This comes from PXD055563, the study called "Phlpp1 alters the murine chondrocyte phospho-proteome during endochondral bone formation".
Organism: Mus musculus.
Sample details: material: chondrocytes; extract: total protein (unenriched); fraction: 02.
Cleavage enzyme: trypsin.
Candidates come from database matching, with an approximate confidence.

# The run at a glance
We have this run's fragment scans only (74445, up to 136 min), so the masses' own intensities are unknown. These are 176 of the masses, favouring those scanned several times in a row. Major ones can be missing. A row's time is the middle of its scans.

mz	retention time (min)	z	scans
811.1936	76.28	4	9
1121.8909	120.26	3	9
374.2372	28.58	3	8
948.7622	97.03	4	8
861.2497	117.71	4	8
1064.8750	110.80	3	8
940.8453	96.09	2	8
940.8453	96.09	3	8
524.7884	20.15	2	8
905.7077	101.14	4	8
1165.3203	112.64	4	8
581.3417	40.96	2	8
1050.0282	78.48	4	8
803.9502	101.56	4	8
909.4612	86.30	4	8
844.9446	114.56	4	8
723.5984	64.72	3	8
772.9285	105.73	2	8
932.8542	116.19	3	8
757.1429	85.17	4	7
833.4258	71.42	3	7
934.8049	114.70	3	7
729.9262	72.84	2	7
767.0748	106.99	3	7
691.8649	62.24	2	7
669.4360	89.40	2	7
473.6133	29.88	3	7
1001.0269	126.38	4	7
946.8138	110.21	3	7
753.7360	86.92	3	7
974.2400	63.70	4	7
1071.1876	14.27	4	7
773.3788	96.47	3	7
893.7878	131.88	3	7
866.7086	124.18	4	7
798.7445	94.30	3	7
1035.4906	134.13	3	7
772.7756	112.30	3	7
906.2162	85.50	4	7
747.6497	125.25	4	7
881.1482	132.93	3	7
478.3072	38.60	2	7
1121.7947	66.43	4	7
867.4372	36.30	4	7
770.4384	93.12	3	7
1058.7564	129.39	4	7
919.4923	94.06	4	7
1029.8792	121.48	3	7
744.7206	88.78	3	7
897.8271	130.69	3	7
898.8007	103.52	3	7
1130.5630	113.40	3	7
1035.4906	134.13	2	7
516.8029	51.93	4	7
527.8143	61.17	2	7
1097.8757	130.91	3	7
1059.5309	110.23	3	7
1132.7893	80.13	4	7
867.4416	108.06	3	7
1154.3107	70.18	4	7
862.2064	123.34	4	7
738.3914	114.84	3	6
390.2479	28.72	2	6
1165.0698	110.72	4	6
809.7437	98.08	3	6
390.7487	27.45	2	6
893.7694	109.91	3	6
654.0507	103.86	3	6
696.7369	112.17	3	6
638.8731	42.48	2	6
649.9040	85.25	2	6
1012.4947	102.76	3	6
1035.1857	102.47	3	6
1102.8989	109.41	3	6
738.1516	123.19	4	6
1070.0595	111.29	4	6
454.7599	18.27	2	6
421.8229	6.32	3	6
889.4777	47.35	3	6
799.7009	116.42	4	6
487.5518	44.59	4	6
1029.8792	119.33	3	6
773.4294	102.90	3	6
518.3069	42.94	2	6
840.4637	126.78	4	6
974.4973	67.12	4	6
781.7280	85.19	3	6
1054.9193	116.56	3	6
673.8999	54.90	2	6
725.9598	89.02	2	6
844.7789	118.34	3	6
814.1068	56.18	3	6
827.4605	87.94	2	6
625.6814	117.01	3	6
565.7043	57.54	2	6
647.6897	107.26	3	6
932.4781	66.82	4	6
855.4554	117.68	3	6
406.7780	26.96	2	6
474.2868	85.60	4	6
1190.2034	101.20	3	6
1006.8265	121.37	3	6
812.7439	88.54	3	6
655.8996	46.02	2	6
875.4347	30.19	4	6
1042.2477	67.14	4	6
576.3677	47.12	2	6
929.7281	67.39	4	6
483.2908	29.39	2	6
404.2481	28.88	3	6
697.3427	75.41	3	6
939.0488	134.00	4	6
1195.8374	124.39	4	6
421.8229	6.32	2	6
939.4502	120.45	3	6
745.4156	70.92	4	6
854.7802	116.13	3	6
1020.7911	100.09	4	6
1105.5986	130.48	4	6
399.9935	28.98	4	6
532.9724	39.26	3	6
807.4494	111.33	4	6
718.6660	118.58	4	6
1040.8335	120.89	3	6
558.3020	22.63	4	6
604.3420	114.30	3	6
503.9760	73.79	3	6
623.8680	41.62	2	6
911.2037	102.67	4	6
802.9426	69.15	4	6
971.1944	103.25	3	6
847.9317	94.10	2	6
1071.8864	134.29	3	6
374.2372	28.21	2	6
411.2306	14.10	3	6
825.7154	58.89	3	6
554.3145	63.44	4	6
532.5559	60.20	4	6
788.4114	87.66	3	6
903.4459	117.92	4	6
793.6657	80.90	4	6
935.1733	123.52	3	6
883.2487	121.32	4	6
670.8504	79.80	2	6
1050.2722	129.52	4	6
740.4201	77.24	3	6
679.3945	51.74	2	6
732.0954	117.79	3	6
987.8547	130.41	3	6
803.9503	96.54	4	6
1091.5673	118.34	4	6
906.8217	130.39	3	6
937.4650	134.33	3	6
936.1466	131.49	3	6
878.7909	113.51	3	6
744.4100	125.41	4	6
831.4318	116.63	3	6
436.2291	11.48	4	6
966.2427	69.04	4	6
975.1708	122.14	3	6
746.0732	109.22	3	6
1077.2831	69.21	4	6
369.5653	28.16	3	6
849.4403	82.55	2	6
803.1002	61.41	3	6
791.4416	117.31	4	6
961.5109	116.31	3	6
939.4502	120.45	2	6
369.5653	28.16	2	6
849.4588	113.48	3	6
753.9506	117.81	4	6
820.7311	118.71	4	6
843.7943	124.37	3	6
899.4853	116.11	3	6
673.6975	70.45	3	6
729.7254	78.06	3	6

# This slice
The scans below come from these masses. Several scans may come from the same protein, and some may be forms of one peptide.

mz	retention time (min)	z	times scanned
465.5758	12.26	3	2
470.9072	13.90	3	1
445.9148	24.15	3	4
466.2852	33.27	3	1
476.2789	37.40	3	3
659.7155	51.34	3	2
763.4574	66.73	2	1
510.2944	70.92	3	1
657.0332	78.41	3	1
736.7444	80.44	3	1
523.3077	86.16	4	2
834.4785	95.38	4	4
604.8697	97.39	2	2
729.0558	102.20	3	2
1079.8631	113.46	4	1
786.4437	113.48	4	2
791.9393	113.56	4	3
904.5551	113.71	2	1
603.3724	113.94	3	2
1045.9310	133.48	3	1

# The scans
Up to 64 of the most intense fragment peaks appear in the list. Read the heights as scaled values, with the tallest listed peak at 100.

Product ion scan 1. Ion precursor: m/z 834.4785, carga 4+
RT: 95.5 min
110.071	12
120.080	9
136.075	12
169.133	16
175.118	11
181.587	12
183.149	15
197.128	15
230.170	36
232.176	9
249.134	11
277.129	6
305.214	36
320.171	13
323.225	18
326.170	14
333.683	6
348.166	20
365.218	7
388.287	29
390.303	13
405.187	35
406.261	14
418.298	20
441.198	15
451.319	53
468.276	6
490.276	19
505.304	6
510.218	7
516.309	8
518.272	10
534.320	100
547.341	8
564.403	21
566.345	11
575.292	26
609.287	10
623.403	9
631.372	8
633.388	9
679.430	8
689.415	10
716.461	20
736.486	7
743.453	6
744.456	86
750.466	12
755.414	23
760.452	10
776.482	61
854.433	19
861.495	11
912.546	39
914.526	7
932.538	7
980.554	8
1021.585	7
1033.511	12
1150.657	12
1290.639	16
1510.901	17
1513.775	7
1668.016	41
Best hit: (+304.21)-TQPIPAPVEDSVSSTIEAK(+304.21)PDLK(+304.21)
How sure: strong, 90%
Source protein: Cytoskeleton-associated protein 5 (Ckap5, A2AGT5)
Peak labels: 305.214 (whole tag), 326.170 (int(PVE)), 365.218 (int(PAPV)), 406.261 (b1), 441.198 (int(PVED)), 451.319 (y1), 516.309 (b2-H2O), 534.320 (b2), 564.403 (y2), 609.287 (int(PAPVED)), 631.372 (b3), 633.388 (int(EAK(+304.21))), 679.430 (y3), 716.461 (a4), 744.456 (b4), 776.482 (y4), 912.546 (b6)

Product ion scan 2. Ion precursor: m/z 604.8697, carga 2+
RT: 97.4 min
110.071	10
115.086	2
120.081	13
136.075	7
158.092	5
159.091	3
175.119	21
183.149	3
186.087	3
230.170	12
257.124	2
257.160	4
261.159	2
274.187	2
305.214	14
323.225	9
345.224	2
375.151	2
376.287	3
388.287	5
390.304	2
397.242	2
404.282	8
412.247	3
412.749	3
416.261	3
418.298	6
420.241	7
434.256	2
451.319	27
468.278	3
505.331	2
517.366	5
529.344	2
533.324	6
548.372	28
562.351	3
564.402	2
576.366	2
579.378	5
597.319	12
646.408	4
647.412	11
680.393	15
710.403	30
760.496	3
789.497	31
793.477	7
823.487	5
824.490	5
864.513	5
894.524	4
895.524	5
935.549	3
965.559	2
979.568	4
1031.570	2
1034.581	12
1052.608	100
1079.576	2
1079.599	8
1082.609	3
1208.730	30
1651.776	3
Best hit: (+304.21)-DLFLAAVR
How sure: very strong, 99%
Source protein: Peroxisomal targeting signal 1 receptor (Pex5, O09012)
Peak labels: 120.081 (immonium F), 158.092 (y1-NH3), 175.119 (y1), 257.160 (y2-NH3), 274.187 (y2), 305.214 (whole tag), 345.224 (y3), 416.261 (y4), 420.241 (b1), 505.331 (a2), 529.344 (y5), 533.324 (b2), 680.393 (b3), 789.497 (y7), 793.477 (b4), 864.513 (b5), 935.549 (b6), 1208.730 (precursor)

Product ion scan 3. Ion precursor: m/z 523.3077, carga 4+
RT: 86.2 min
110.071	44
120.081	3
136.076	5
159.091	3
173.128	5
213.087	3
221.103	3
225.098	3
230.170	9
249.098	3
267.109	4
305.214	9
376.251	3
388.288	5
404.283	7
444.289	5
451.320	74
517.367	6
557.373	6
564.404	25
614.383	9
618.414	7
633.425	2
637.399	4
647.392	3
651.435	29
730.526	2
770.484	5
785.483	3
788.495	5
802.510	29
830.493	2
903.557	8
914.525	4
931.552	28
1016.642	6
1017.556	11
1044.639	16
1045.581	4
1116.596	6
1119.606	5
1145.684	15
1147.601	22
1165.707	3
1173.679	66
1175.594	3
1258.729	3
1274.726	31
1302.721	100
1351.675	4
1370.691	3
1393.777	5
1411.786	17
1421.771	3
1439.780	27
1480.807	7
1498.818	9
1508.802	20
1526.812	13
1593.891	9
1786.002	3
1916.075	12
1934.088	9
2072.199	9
Best hit: (+304.21)-RILDEIEEHSIK(+304.21)
How sure: very strong, 99%
Source protein: Septin-2 (Septin2, P42208)
Peak labels: 110.071 (immonium H), 225.098 (int(HS)), 249.098 (int(EH-H2O)), 267.109 (int(EH)), 305.214 (whole tag), 451.320 (y1), 557.373 (b2-NH3), 564.404 (y2), 633.425 (y3-H2O), 651.435 (y3), 770.484 (y4-H2O), 785.483 (b4-NH3), 788.495 (y4), 802.510 (b4), 903.557 (a5), 914.525 (b5-NH3), 931.552 (b5), 1016.642 (a6), 1044.639 (b6), 1145.684 (a7), 1173.679 (b7), 1274.726 (a8), 1302.721 (b8), 1411.786 (a9), 1421.771 (b9-H2O), 1439.780 (b9), 1498.818 (y10-H2O), 1508.802 (b10-H2O), 1526.812 (b10)

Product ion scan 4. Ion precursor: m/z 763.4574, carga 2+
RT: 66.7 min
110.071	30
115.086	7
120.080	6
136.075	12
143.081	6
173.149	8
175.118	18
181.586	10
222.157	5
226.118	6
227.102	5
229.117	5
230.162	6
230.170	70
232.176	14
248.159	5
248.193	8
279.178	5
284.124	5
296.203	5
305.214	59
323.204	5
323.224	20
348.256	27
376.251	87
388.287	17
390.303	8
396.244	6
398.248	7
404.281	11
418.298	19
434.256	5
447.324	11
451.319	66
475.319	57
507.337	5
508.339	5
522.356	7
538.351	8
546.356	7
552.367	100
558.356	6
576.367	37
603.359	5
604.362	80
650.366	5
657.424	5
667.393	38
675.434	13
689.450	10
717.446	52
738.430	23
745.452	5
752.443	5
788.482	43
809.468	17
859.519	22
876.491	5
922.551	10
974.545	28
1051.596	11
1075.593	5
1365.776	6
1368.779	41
Best hit: (+304.21)-AVELAAN(+0.98)TK(+304.21)
How sure: very strong, 99%
Source protein: Transketolase (Tkt, P40142)
Peak labels: 115.086 (int(AA-CO)), 143.081 (int(AA)), 229.117 (int(VE)), 305.214 (whole tag), 348.256 (a1), 376.251 (b1), 447.324 (a2), 451.319 (y1), 475.319 (b2), 552.367 (y2), 576.367 (a3), 604.362 (b3), 650.366 (y3-NH3), 667.393 (y3), 689.450 (a4), 717.446 (b4), 738.430 (y4), 788.482 (b5), 809.468 (y5), 859.519 (b6), 922.551 (y6), 974.545 (b7), 1051.596 (y7), 1075.593 (b8)

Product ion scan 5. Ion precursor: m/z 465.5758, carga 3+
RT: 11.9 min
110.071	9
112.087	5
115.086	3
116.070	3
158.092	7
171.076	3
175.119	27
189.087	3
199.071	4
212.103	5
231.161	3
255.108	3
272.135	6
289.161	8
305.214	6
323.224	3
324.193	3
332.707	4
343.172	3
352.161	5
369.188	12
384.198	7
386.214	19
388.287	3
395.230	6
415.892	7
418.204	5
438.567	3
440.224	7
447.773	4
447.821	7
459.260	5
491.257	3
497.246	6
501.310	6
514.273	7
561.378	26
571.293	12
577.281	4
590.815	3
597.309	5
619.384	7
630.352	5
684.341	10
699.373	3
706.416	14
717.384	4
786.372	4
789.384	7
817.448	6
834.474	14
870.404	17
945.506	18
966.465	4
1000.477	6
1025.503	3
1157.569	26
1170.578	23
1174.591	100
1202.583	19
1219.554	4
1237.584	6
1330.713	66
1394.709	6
Best hit: (+304.21)-RGESM(+15.99)QPNR
How sure: very strong, 99%
Source protein: Eukaryotic translation initiation factor 3 subunit G (Eif3g, Q9Z1D1)
Peak labels: 112.087 (immonium R-NH3), 158.092 (y1-NH3), 175.119 (y1), 231.161 (b1²⁺), 272.135 (y2-NH3), 289.161 (y2), 305.214 (whole tag), 324.193 (b3²⁺), 369.188 (y3-NH3), 386.214 (y3), 497.246 (y4-NH3), 501.310 (b2-NH3), 514.273 (y4), 597.309 (y5-CH4SO), 619.384 (a3), 630.352 (b3-NH3), 684.341 (y6-CH4SO), 717.384 (b4-NH3), 817.448 (b5-CH4SO), 870.404 (y8-CH4SO), 945.506 (b6-CH4SO), 1202.583 (b8-H2O), 1394.709 (precursor)

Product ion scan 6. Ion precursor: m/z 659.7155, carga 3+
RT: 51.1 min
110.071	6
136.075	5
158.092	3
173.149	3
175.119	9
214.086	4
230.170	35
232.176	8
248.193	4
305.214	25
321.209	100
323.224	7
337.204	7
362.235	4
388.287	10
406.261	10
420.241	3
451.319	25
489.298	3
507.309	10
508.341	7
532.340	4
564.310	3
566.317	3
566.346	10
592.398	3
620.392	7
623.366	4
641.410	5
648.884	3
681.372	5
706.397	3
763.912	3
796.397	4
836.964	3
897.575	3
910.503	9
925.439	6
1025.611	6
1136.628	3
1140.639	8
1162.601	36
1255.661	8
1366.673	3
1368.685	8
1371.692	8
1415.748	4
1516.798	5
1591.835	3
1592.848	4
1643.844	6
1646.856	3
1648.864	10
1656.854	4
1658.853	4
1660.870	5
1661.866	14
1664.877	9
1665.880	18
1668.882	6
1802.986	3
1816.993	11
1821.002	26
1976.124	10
Best hit: (+304.21)-TTLK(+304.21)EDDDK(+304.21)
How sure: very strong, 99%
Source protein: Cytoskeleton-associated protein 5 (Ckap5, A2AGT5)
Peak labels: 305.214 (whole tag), 406.261 (b1), 451.319 (y1), 489.298 (b2-H2O), 507.309 (b2), 566.346 (y2), 592.398 (a3), 620.392 (b3), 648.884 (b6²⁺), 681.372 (y3), 706.397 (b7²⁺), 763.912 (b8²⁺), 796.397 (y4), 925.439 (y5)

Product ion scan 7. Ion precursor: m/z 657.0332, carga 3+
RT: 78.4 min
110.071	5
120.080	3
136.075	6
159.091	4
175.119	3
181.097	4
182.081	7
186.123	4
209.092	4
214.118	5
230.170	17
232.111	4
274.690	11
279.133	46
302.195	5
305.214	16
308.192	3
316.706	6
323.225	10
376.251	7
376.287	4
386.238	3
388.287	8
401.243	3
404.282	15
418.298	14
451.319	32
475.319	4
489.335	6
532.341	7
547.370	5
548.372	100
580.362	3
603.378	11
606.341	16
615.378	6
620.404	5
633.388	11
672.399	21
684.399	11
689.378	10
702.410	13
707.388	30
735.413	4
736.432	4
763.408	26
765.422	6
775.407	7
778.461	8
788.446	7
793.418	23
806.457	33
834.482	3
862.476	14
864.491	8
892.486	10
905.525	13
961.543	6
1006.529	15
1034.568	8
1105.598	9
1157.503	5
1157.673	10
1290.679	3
Best hit: (+304.21)-LGGTC(+57.02)VNVGC(+57.02)VPK(+304.21)
How sure: very strong, 99%
Source protein: Glutathione reductase, mitochondrial (Gsr, P47791)
Peak labels: 274.690 (y2²⁺), 305.214 (whole tag), 418.298 (b1), 451.319 (y1), 475.319 (b2), 532.341 (b3), 548.372 (y2), 615.378 (b4-H2O), 633.388 (b4), 765.422 (a5), 775.407 (b5-H2O), 793.418 (b5), 864.491 (y5), 892.486 (b6), 1006.529 (b7), 1105.598 (b8)

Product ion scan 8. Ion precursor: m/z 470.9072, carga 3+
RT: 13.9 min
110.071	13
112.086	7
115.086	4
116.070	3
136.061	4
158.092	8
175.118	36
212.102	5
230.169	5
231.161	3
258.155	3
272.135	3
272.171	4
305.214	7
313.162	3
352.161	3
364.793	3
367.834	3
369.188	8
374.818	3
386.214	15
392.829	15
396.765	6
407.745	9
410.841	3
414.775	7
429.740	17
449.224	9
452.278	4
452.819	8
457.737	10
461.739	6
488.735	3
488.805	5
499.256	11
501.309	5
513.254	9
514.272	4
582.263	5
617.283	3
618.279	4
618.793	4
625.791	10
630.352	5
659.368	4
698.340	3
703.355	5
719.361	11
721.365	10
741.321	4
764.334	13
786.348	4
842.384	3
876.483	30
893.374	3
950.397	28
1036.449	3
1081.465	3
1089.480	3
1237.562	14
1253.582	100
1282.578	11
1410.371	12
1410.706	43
Compared with scan 5, the neutral mass is about 15.99 Da heavier. Shared peaks include scan 5's b1²⁺, y1, y3 and y4.
Best hit: (+304.21)-RGESM(+31.99)QPNR
How sure: strong, 90%
Source protein: Eukaryotic translation initiation factor 3 subunit G (Eif3g, Q9Z1D1)
Peak labels: 112.086 (immonium R-NH3), 158.092 (y1-NH3), 175.118 (y1), 231.161 (b1²⁺), 272.135 (y2-NH3), 305.214 (whole tag), 369.188 (y3-NH3), 386.214 (y3), 449.224 (b5²⁺), 501.309 (b2-NH3), 513.254 (b6²⁺), 514.272 (y4), 630.352 (b3-NH3), 764.334 (y6), 893.374 (y7), 950.397 (y8), 1410.706 (precursor)

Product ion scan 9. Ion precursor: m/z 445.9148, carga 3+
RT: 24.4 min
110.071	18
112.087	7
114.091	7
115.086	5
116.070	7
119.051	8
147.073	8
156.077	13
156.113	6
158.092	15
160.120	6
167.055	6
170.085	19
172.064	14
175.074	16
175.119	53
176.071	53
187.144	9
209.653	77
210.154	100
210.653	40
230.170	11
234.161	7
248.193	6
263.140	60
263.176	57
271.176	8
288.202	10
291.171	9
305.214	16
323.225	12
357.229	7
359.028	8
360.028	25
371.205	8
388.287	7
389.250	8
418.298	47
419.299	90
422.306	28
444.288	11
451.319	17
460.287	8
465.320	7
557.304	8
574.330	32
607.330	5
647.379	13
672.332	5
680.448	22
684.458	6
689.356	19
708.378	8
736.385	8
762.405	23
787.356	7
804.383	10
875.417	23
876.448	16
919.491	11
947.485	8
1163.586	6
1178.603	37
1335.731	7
Best hit: (+304.21)-RADDNATIR
How sure: very strong, 99%
Source protein: Eukaryotic translation initiation factor 3 subunit G (Eif3g, Q9Z1D1)
Peak labels: 112.087 (immonium R-NH3), 158.092 (y1-NH3), 175.119 (y1), 271.176 (y2-NH3), 288.202 (y2), 305.214 (whole tag), 389.250 (y3), 460.287 (y4), 557.304 (y5-NH3), 574.330 (y5), 647.379 (b3), 672.332 (y6-NH3), 689.356 (y6), 762.405 (b4), 787.356 (y7-NH3), 804.383 (y7), 875.417 (y8), 876.448 (b5), 919.491 (a6), 947.485 (b6), 1335.731 (precursor)

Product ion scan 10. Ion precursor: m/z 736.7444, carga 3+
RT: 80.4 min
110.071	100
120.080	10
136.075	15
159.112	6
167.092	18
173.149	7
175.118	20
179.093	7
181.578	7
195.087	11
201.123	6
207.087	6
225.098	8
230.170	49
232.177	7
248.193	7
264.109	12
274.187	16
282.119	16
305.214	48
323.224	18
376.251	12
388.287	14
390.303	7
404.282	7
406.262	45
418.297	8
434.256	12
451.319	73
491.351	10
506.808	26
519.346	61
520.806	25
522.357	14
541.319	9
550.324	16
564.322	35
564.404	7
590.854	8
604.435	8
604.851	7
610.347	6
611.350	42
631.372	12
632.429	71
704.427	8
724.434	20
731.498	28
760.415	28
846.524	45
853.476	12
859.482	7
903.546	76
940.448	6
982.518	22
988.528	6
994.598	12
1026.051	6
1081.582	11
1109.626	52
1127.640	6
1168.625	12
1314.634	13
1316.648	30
Best hit: (+304.21)-TIIVDGHSVEELC(+57.02)K(+304.21)
How sure: very strong, 99%
Source protein: Transketolase (Tkt, P40142)
Peak labels: 110.071 (immonium H), 167.092 (int(GH-CO)), 195.087 (int(GH)), 207.087 (int(HS-H2O)), 225.098 (int(HS)), 264.109 (int(GHS-H2O)), 282.119 (int(GHS)), 305.214 (whole tag), 406.262 (b1), 451.319 (y1), 491.351 (a2), 519.346 (b2), 520.806 (b7²⁺), 564.322 (b8²⁺), 604.435 (a3), 604.851 (b9-H2O²⁺), 611.350 (y2), 632.429 (b3), 724.434 (y3), 731.498 (b4), 846.524 (b5), 853.476 (y4), 903.546 (b6), 982.518 (y5), 1081.582 (y6), 1109.626 (b8-H2O), 1127.640 (b8), 1168.625 (y7)

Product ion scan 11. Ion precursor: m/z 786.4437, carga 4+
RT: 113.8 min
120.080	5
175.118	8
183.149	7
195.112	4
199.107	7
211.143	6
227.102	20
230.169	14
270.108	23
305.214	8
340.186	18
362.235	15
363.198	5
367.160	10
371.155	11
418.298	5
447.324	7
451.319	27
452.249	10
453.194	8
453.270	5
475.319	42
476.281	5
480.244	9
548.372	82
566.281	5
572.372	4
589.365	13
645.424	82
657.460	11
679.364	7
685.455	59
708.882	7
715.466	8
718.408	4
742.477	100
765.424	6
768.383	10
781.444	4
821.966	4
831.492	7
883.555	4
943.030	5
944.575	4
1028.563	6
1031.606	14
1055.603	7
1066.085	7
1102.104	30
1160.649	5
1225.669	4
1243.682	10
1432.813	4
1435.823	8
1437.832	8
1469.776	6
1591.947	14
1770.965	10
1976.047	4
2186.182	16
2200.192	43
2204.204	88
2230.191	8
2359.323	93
Best hit: (+304.21)-GIPLPTGDTSPEPELLPGDPLPPPK(+304.21)
How sure: very strong, 99%
Source protein: Eukaryotic translation initiation factor 3 subunit G (Eif3g, Q9Z1D1)
Peak labels: 183.149 (int(IP-CO)), 195.112 (int(PP)), 199.107 (int(PT)), 211.143 (int(IP)), 227.102 (int(PE)), 270.108 (int(PGD)), 305.214 (whole tag), 340.186 (int(PEL)), 362.235 (b1), 367.160 (int(PGDP)), 371.155 (int(PTGD)), 447.324 (a2), 451.319 (y1), 453.194 (int(PEPE)), 453.270 (int(PELL)), 475.319 (b2), 480.244 (int(PGDPL)), 548.372 (y2), 566.281 (int(PEPEL)), 572.372 (b3), 645.424 (y3), 657.460 (a4), 679.364 (int(PEPELL)), 685.455 (b4), 742.477 (y4), 883.555 (b6), 1055.603 (b8), 1225.669 (b10-H2O), 1243.682 (b10), 1469.776 (b12)

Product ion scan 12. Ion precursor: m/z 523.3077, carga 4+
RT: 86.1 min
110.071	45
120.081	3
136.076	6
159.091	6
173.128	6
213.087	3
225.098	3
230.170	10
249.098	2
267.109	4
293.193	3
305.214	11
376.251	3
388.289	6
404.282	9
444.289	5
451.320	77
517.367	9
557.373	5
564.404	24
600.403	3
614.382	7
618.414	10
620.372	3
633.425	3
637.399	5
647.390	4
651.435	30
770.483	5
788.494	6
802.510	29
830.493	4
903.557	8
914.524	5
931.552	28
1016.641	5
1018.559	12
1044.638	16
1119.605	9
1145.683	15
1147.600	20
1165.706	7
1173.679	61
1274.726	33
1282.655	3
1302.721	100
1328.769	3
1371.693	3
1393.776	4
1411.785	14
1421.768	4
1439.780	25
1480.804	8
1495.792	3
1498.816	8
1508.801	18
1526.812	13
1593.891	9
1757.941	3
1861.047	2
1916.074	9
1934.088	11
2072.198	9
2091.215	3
Same precursor as scan 3 and at about the same time. Shared peaks include that scan's b7, b8, b9, b10, y1, y2, y3 and y4.
Best hit: (+304.21)-RILDEIEEHSIK(+304.21)
How sure: very strong, 99%
Source protein: Septin-2 (Septin2, P42208)
Peak labels: 110.071 (immonium H), 225.098 (int(HS)), 249.098 (int(EH-H2O)), 267.109 (int(EH)), 305.214 (whole tag), 451.320 (y1), 557.373 (b2-NH3), 564.404 (y2), 633.425 (y3-H2O), 651.435 (y3), 770.483 (y4-H2O), 788.494 (y4), 802.510 (b4), 903.557 (a5), 914.524 (b5-NH3), 931.552 (b5), 1016.641 (a6), 1044.638 (b6), 1145.683 (a7), 1173.679 (b7), 1274.726 (a8), 1302.721 (b8), 1411.785 (a9), 1421.768 (b9-H2O), 1439.780 (b9), 1498.816 (y10-H2O), 1508.801 (b10-H2O), 1526.812 (b10)

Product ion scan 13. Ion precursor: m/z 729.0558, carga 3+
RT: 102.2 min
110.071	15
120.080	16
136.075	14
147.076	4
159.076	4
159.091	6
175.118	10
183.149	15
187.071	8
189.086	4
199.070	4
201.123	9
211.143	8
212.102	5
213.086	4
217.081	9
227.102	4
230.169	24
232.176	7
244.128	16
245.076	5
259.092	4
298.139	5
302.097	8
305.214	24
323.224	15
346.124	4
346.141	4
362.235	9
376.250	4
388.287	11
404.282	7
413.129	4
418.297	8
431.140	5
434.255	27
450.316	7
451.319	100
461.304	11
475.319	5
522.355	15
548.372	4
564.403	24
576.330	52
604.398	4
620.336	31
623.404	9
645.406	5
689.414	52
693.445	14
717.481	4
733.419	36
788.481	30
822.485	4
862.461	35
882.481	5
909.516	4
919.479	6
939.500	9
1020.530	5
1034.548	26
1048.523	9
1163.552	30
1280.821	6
Best hit: (+304.21)-EWLEGEDLSEELK(+304.21)
How sure: very strong, 99%
Source protein: Cytoskeleton-associated protein 5 (Ckap5, A2AGT5)
Peak labels: 159.091 (immonium W), 302.097 (int(GED)), 305.214 (whole tag), 346.124 (int(SEE)), 431.140 (int(EGED)), 434.255 (b1), 451.319 (y1), 564.403 (y2), 620.336 (b2), 693.445 (y3), 733.419 (b3), 822.485 (y4), 862.461 (b4), 909.516 (y5), 919.479 (b5), 1020.530 (a6), 1048.523 (b6), 1163.552 (b7)
Probable co-eluting peptide: (+304.21)-GVDIVMDPLGGSDTAK(+304.21) [z=3] - 461.304 (b2), 522.355 (y2), 576.330 (b3), 623.404 (y3), 689.414 (b4), 788.481 (b5), 882.481 (y6), 939.500 (y7), 1034.548 (b7)

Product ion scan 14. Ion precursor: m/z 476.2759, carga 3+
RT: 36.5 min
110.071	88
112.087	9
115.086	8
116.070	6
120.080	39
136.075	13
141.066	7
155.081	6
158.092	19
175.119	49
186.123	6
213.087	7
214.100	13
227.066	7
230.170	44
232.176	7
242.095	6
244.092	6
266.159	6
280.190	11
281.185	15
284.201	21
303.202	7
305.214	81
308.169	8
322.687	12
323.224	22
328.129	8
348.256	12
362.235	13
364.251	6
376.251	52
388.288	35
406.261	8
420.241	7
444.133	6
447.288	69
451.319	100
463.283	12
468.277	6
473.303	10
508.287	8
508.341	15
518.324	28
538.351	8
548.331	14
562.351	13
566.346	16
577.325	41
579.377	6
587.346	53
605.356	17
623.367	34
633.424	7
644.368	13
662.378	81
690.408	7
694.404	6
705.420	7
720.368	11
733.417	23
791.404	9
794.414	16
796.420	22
Best hit: (+304.21)-AAASGAAGDK(+304.21)
How sure: very strong, 99%
Source protein: Cytoskeleton-associated protein 5 (Ckap5, A2AGT5)
Peak labels: 244.092 (int(AGD)), 305.214 (whole tag), 348.256 (a1), 376.251 (b1), 447.288 (b2), 451.319 (y1), 518.324 (b3), 548.331 (y2-H2O), 566.346 (y2), 587.346 (b4-H2O), 605.356 (b4), 623.367 (y3), 644.368 (b5-H2O), 662.378 (b5), 694.404 (y4), 705.420 (a6), 733.417 (b6)

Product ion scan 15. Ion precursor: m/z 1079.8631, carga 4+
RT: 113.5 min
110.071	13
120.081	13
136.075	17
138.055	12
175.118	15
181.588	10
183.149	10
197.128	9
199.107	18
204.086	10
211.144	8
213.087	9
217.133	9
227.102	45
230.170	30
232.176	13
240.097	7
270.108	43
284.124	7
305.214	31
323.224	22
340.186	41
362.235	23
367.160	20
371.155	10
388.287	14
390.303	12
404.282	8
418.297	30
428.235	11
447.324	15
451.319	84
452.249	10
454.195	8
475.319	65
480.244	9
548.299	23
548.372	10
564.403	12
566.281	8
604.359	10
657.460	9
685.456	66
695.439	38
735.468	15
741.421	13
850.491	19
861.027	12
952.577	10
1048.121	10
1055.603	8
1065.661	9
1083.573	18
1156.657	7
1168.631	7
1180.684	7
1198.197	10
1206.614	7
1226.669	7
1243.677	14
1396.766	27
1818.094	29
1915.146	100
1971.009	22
Best hit: (+304.21)-GIPLPTGDTSPEPELLPGDPLPPPK(+304.21)EVIN(+0.98)GNIK(+304.21) picked at isotope +1
How sure: strong, 90%
Source protein: Eukaryotic translation initiation factor 3 subunit G (Eif3g, Q9Z1D1)
Peak labels: 270.108 (int(PGD)), 305.214 (whole tag), 340.186 (int(PEL)), 362.235 (b1), 367.160 (int(PGDP)), 371.155 (int(PTGD)), 447.324 (a2), 451.319 (y1), 475.319 (b2), 480.244 (int(PGDPL)), 564.403 (y2), 566.281 (int(PEPEL)), 657.460 (a4), 685.456 (b4), 735.468 (y4), 850.491 (y5), 861.027 (y10²⁺), 952.577 (int(PPPK(+304.21)EV)), 1055.603 (b8), 1156.657 (b9), 1243.677 (b10), 1818.094 (y11), 1915.146 (y12)

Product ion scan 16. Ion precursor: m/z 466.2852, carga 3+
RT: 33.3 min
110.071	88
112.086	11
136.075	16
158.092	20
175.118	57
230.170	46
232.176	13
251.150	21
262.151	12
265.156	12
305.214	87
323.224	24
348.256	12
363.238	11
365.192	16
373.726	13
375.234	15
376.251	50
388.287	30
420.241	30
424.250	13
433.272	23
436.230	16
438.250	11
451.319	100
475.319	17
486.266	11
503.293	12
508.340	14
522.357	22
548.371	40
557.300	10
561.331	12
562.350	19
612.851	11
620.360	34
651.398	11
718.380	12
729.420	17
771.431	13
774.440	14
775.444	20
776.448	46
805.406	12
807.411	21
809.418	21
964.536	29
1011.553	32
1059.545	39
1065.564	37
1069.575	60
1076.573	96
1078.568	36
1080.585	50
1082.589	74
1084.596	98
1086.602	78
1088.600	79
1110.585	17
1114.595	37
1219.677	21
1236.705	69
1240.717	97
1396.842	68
Best hit: (+304.21)-AVRDEAK(+304.21)
How sure: strong, 90%
Source protein: Cytoskeleton-associated protein 5 (Ckap5, A2AGT5)
Peak labels: 112.086 (immonium R-NH3), 305.214 (whole tag), 348.256 (a1), 373.726 (b4²⁺), 376.251 (b1), 438.250 (b5²⁺), 451.319 (y1), 475.319 (b2), 522.357 (y2), 651.398 (y3), 729.420 (b4-NH3), 1396.842 (precursor)

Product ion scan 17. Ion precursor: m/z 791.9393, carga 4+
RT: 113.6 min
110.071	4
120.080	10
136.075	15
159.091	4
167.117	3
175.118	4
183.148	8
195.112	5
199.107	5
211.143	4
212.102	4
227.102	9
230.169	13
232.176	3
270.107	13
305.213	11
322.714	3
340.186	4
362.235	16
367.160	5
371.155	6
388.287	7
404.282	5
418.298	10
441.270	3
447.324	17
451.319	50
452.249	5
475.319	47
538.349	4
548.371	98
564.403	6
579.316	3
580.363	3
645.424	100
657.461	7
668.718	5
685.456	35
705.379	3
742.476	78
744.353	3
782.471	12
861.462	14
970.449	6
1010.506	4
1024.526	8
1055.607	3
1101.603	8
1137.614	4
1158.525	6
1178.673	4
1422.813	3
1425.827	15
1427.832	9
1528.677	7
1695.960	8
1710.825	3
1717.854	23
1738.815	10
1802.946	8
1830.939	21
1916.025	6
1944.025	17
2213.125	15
Compared with scan 11, the neutral mass is about 21.98 Da heavier. Shared peaks include that scan's b1, b2, b4, b8, y1, y2, y3 and y4.
Best hit: (+304.21)-GIPLPTGDTSPEPELLPGDPLPPPK(+304.21), carrying a sodium ion in place of a proton (+21.982 Da) at an undetermined site
How sure: strong, 90%
Source protein: Eukaryotic translation initiation factor 3 subunit G (Eif3g, Q9Z1D1)
Peak labels: 167.117 (int(PP-CO)), 183.148 (int(IP-CO)), 195.112 (int(PP)), 199.107 (int(PT)), 211.143 (int(IP)), 227.102 (int(PE)), 270.107 (int(PGD)), 305.213 (whole tag), 340.186 (int(PEL)), 362.235 (b1), 367.160 (int(PGDP)), 371.155 (int(PTGD)), 447.324 (a2), 451.319 (y1), 475.319 (b2), 548.371 (y2), 645.424 (y3), 657.461 (a4), 685.456 (b4), 742.476 (y4), 1055.607 (b8), 1717.854 (b14), 1802.946 (a15), 1830.939 (b15), 1916.025 (a16), 1944.025 (b16), 2213.125 (b19)

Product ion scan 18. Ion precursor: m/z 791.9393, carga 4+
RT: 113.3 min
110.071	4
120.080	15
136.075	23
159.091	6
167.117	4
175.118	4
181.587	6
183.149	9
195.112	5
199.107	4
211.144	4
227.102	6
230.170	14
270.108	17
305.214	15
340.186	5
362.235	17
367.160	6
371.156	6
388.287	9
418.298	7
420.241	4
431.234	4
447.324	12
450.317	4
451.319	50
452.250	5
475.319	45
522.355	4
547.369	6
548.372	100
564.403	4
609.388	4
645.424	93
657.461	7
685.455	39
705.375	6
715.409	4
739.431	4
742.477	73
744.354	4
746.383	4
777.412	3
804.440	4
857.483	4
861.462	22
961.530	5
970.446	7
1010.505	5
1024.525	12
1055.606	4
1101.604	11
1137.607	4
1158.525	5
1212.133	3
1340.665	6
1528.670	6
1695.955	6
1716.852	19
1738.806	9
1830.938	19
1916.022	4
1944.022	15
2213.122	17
Same precursor as scan 17 and at about the same time. Shared peaks include scan 17's b8, b15, b16, b19, y1, y2, y3 and y4.
Best hit: (+304.21)-GIPLPTGDTSPEPELLPGDPLPPPK(+304.21), carrying a sodium ion in place of a proton (+21.982 Da) at an undetermined site
How sure: strong, 90%
Source protein: Eukaryotic translation initiation factor 3 subunit G (Eif3g, Q9Z1D1)
Peak labels: 167.117 (int(PP-CO)), 183.149 (int(IP-CO)), 195.112 (int(PP)), 199.107 (int(PT)), 211.144 (int(IP)), 227.102 (int(PE)), 270.108 (int(PGD)), 305.214 (whole tag), 340.186 (int(PEL)), 362.235 (b1), 367.160 (int(PGDP)), 371.156 (int(PTGD)), 447.324 (a2), 451.319 (y1), 475.319 (b2), 548.372 (y2), 645.424 (y3), 657.461 (a4), 685.455 (b4), 742.477 (y4), 961.530 (y15²⁺), 1055.606 (b8), 1830.938 (b15), 1916.022 (a16), 1944.022 (b16), 2213.122 (b19)

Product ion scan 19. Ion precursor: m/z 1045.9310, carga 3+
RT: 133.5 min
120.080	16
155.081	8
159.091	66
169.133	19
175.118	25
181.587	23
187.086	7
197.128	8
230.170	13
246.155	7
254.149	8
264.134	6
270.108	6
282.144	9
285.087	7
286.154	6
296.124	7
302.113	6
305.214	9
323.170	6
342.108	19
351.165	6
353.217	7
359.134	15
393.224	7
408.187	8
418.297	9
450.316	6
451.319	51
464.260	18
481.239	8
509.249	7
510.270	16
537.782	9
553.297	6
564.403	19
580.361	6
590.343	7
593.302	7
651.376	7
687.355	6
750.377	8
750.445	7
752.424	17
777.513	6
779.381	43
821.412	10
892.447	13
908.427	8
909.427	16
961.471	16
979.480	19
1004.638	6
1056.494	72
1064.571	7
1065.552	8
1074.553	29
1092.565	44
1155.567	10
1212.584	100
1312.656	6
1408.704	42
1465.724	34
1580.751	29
Best hit: (+304.21)-EGVC(+57.02)AASLPTTMGVVAGILVQNVLK(+304.21)
How sure: strong, 90%
Source protein: Ubiquitin-like modifier-activating enzyme 5 (Uba5, Q8VE47)
Peak labels: 305.214 (whole tag), 451.319 (y1), 564.403 (y2), 590.343 (b3), 750.377 (b4), 777.513 (y4), 821.412 (b5), 892.447 (b6), 961.471 (b7-H2O), 979.480 (b7), 1004.638 (y6), 1064.571 (a8), 1074.553 (b8-H2O), 1092.565 (b8)

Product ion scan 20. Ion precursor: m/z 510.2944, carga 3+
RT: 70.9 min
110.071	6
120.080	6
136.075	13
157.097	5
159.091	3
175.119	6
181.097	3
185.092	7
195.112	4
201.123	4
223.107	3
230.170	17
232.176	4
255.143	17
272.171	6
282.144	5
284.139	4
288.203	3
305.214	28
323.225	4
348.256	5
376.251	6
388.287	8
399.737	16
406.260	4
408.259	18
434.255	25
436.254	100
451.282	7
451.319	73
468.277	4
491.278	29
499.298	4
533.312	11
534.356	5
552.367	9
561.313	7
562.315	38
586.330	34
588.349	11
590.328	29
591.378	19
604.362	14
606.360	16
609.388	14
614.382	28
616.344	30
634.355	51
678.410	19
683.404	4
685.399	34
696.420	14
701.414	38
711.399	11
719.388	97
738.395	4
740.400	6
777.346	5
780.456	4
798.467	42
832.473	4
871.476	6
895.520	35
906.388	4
Best hit: (+304.21)-MPTPPSYK(+304.21)
How sure: very strong, 99%
Source protein: Transketolase (Tkt, P40142)
Peak labels: 136.075 (immonium Y), 157.097 (int(PS-CO)), 185.092 (int(PS)), 195.112 (int(PP)), 282.144 (int(PPS)), 305.214 (whole tag), 399.737 (y4²⁺), 408.259 (a1), 436.254 (b1), 451.319 (y1), 533.312 (b2), 606.360 (a3), 614.382 (y2), 616.344 (b3-H2O), 634.355 (b3), 683.404 (y3-H2O), 701.414 (y3), 780.456 (y4-H2O), 798.467 (y4), 895.520 (y5)

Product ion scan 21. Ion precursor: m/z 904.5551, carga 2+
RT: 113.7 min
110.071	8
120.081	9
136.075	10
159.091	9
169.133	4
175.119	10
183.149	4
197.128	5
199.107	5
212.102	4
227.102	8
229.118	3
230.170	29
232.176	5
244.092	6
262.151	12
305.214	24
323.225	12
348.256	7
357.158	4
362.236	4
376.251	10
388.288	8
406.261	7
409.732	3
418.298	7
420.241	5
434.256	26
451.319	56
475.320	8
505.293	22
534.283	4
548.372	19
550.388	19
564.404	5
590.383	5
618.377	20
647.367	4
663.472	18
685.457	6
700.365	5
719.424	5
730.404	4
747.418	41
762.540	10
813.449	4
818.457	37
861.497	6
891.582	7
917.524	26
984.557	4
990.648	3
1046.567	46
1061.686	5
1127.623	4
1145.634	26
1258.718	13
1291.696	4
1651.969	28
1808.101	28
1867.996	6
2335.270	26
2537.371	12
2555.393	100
Best hit: (+304.21)-EALEAVEVLVK(+304.21)
How sure: very strong, 99%
Source protein: Cytoskeleton-associated protein 5 (Ckap5, A2AGT5)
Peak labels: 229.118 (int(VE)), 305.214 (whole tag), 406.261 (a1), 434.256 (b1), 451.319 (y1), 505.293 (b2), 550.388 (y2), 590.383 (a3), 618.377 (b3), 663.472 (y3), 719.424 (a4), 747.418 (b4), 762.540 (y4), 818.457 (b5), 891.582 (y5), 917.524 (b6), 990.648 (y6), 1046.567 (b7), 1061.686 (y7), 1127.623 (b8-H2O), 1145.634 (b8), 1258.718 (b9), 1808.101 (precursor)

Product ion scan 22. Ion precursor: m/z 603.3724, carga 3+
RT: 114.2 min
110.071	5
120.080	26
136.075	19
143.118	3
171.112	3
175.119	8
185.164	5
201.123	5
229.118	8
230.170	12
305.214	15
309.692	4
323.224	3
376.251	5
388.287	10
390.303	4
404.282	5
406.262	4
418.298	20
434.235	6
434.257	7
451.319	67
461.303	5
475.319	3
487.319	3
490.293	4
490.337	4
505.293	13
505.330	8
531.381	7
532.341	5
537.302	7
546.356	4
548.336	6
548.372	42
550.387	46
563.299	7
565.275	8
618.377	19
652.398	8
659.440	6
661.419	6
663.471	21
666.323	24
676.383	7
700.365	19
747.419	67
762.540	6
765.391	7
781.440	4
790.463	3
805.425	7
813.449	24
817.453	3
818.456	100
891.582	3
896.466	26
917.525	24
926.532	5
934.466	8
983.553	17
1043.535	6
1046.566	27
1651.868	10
Same neutral mass as scan 21, at another charge. The peaks in common include scan 21's b5, b6, b7, y1, y2, y3, y4 and y5.
Best hit: (+304.21)-EALEAVEVLVK(+304.21)
How sure: very strong, 99%
Source protein: Cytoskeleton-associated protein 5 (Ckap5, A2AGT5)
Peak labels: 143.118 (int(AV-CO)), 171.112 (int(AV)), 201.123 (int(VE-CO)), 229.118 (int(VE)), 305.214 (whole tag), 406.262 (a1), 434.257 (b1), 451.319 (y1), 487.319 (y6-NH3²⁺), 505.293 (b2), 550.387 (y2), 618.377 (b3), 663.471 (y3), 747.419 (b4), 762.540 (y4), 790.463 (a5), 818.456 (b5), 891.582 (y5), 917.525 (b6), 1046.566 (b7)
Probable co-eluting peptide: (+304.21)-LSFEDFVTMTASR [z=3] - 175.119 (y1), 434.235 (y4), 505.330 (b2), 565.275 (y5), 652.398 (b3), 666.323 (y6), 765.391 (y7), 781.440 (b4), 896.466 (b5), 1043.535 (b6)

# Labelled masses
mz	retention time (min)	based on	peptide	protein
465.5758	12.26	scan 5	(+304.21)-RGESM(+15.99)QPNR	Eif3g
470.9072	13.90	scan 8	(+304.21)-RGESM(+31.99)QPNR	Eif3g
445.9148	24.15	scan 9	(+304.21)-RADDNATIR	Eif3g
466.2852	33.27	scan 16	(+304.21)-AVRDEAK(+304.21)	Ckap5
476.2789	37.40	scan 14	(+304.21)-AAASGAAGDK(+304.21)	Ckap5
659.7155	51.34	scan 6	(+304.21)-TTLK(+304.21)EDDDK(+304.21)	Ckap5
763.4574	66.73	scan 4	(+304.21)-AVELAAN(+0.98)TK(+304.21)	Tkt
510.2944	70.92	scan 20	(+304.21)-MPTPPSYK(+304.21)	Tkt
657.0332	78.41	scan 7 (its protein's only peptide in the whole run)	(+304.21)-LGGTC(+57.02)VNVGC(+57.02)VPK(+304.21)	Gsr (rests on one peptide)
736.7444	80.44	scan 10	(+304.21)-TIIVDGHSVEELC(+57.02)K(+304.21)	Tkt
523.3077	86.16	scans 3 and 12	(+304.21)-RILDEIEEHSIK(+304.21)	Septin2
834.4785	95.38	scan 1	(+304.21)-TQPIPAPVEDSVSSTIEAK(+304.21)PDLK(+304.21)	Ckap5
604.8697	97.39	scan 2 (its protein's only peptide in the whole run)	(+304.21)-DLFLAAVR	Pex5 (rests on one peptide)
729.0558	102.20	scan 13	(+304.21)-EWLEGEDLSEELK(+304.21)	Ckap5
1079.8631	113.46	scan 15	(+304.21)-GIPLPTGDTSPEPELLPGDPLPPPK(+304.21)EVIN(+0.98)GNIK(+304.21) picked at isotope +1	Eif3g
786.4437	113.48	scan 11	(+304.21)-GIPLPTGDTSPEPELLPGDPLPPPK(+304.21)	Eif3g
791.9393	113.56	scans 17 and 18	(+304.21)-GIPLPTGDTSPEPELLPGDPLPPPK(+304.21) with a sodium ion in place of a proton (+21.982 Da) (unlocalised)	Eif3g
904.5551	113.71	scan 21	(+304.21)-EALEAVEVLVK(+304.21)	Ckap5
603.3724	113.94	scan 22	(+304.21)-EALEAVEVLVK(+304.21)	Ckap5
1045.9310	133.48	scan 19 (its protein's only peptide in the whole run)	(+304.21)-EGVC(+57.02)AASLPTTMGVVAGILVQNVLK(+304.21)	Uba5 (rests on one peptide)

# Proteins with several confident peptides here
- Scans 1, 6, 13, 14, 16, 21 and 22: 6 peptides of Cytoskeleton-associated protein 5 (Ckap5, A2AGT5). These scans cover residues 179-185, 298-308, 521-530, 976-988, 1103-1125 and 1148-1156 of its 2032 residues.
- Scans 4, 10 and 20: 3 peptides of Transketolase (Tkt, P40142). These scans cover residues 213-226, 303-310 and 457-465 of its 623 residues.
- Scans 5, 8, 9, 11, 15, 17 and 18: 4 peptides of Eukaryotic translation initiation factor 3 subunit G (Eif3g, Q9Z1D1). These scans cover residues 33-65 and 225-242 of its 320 residues.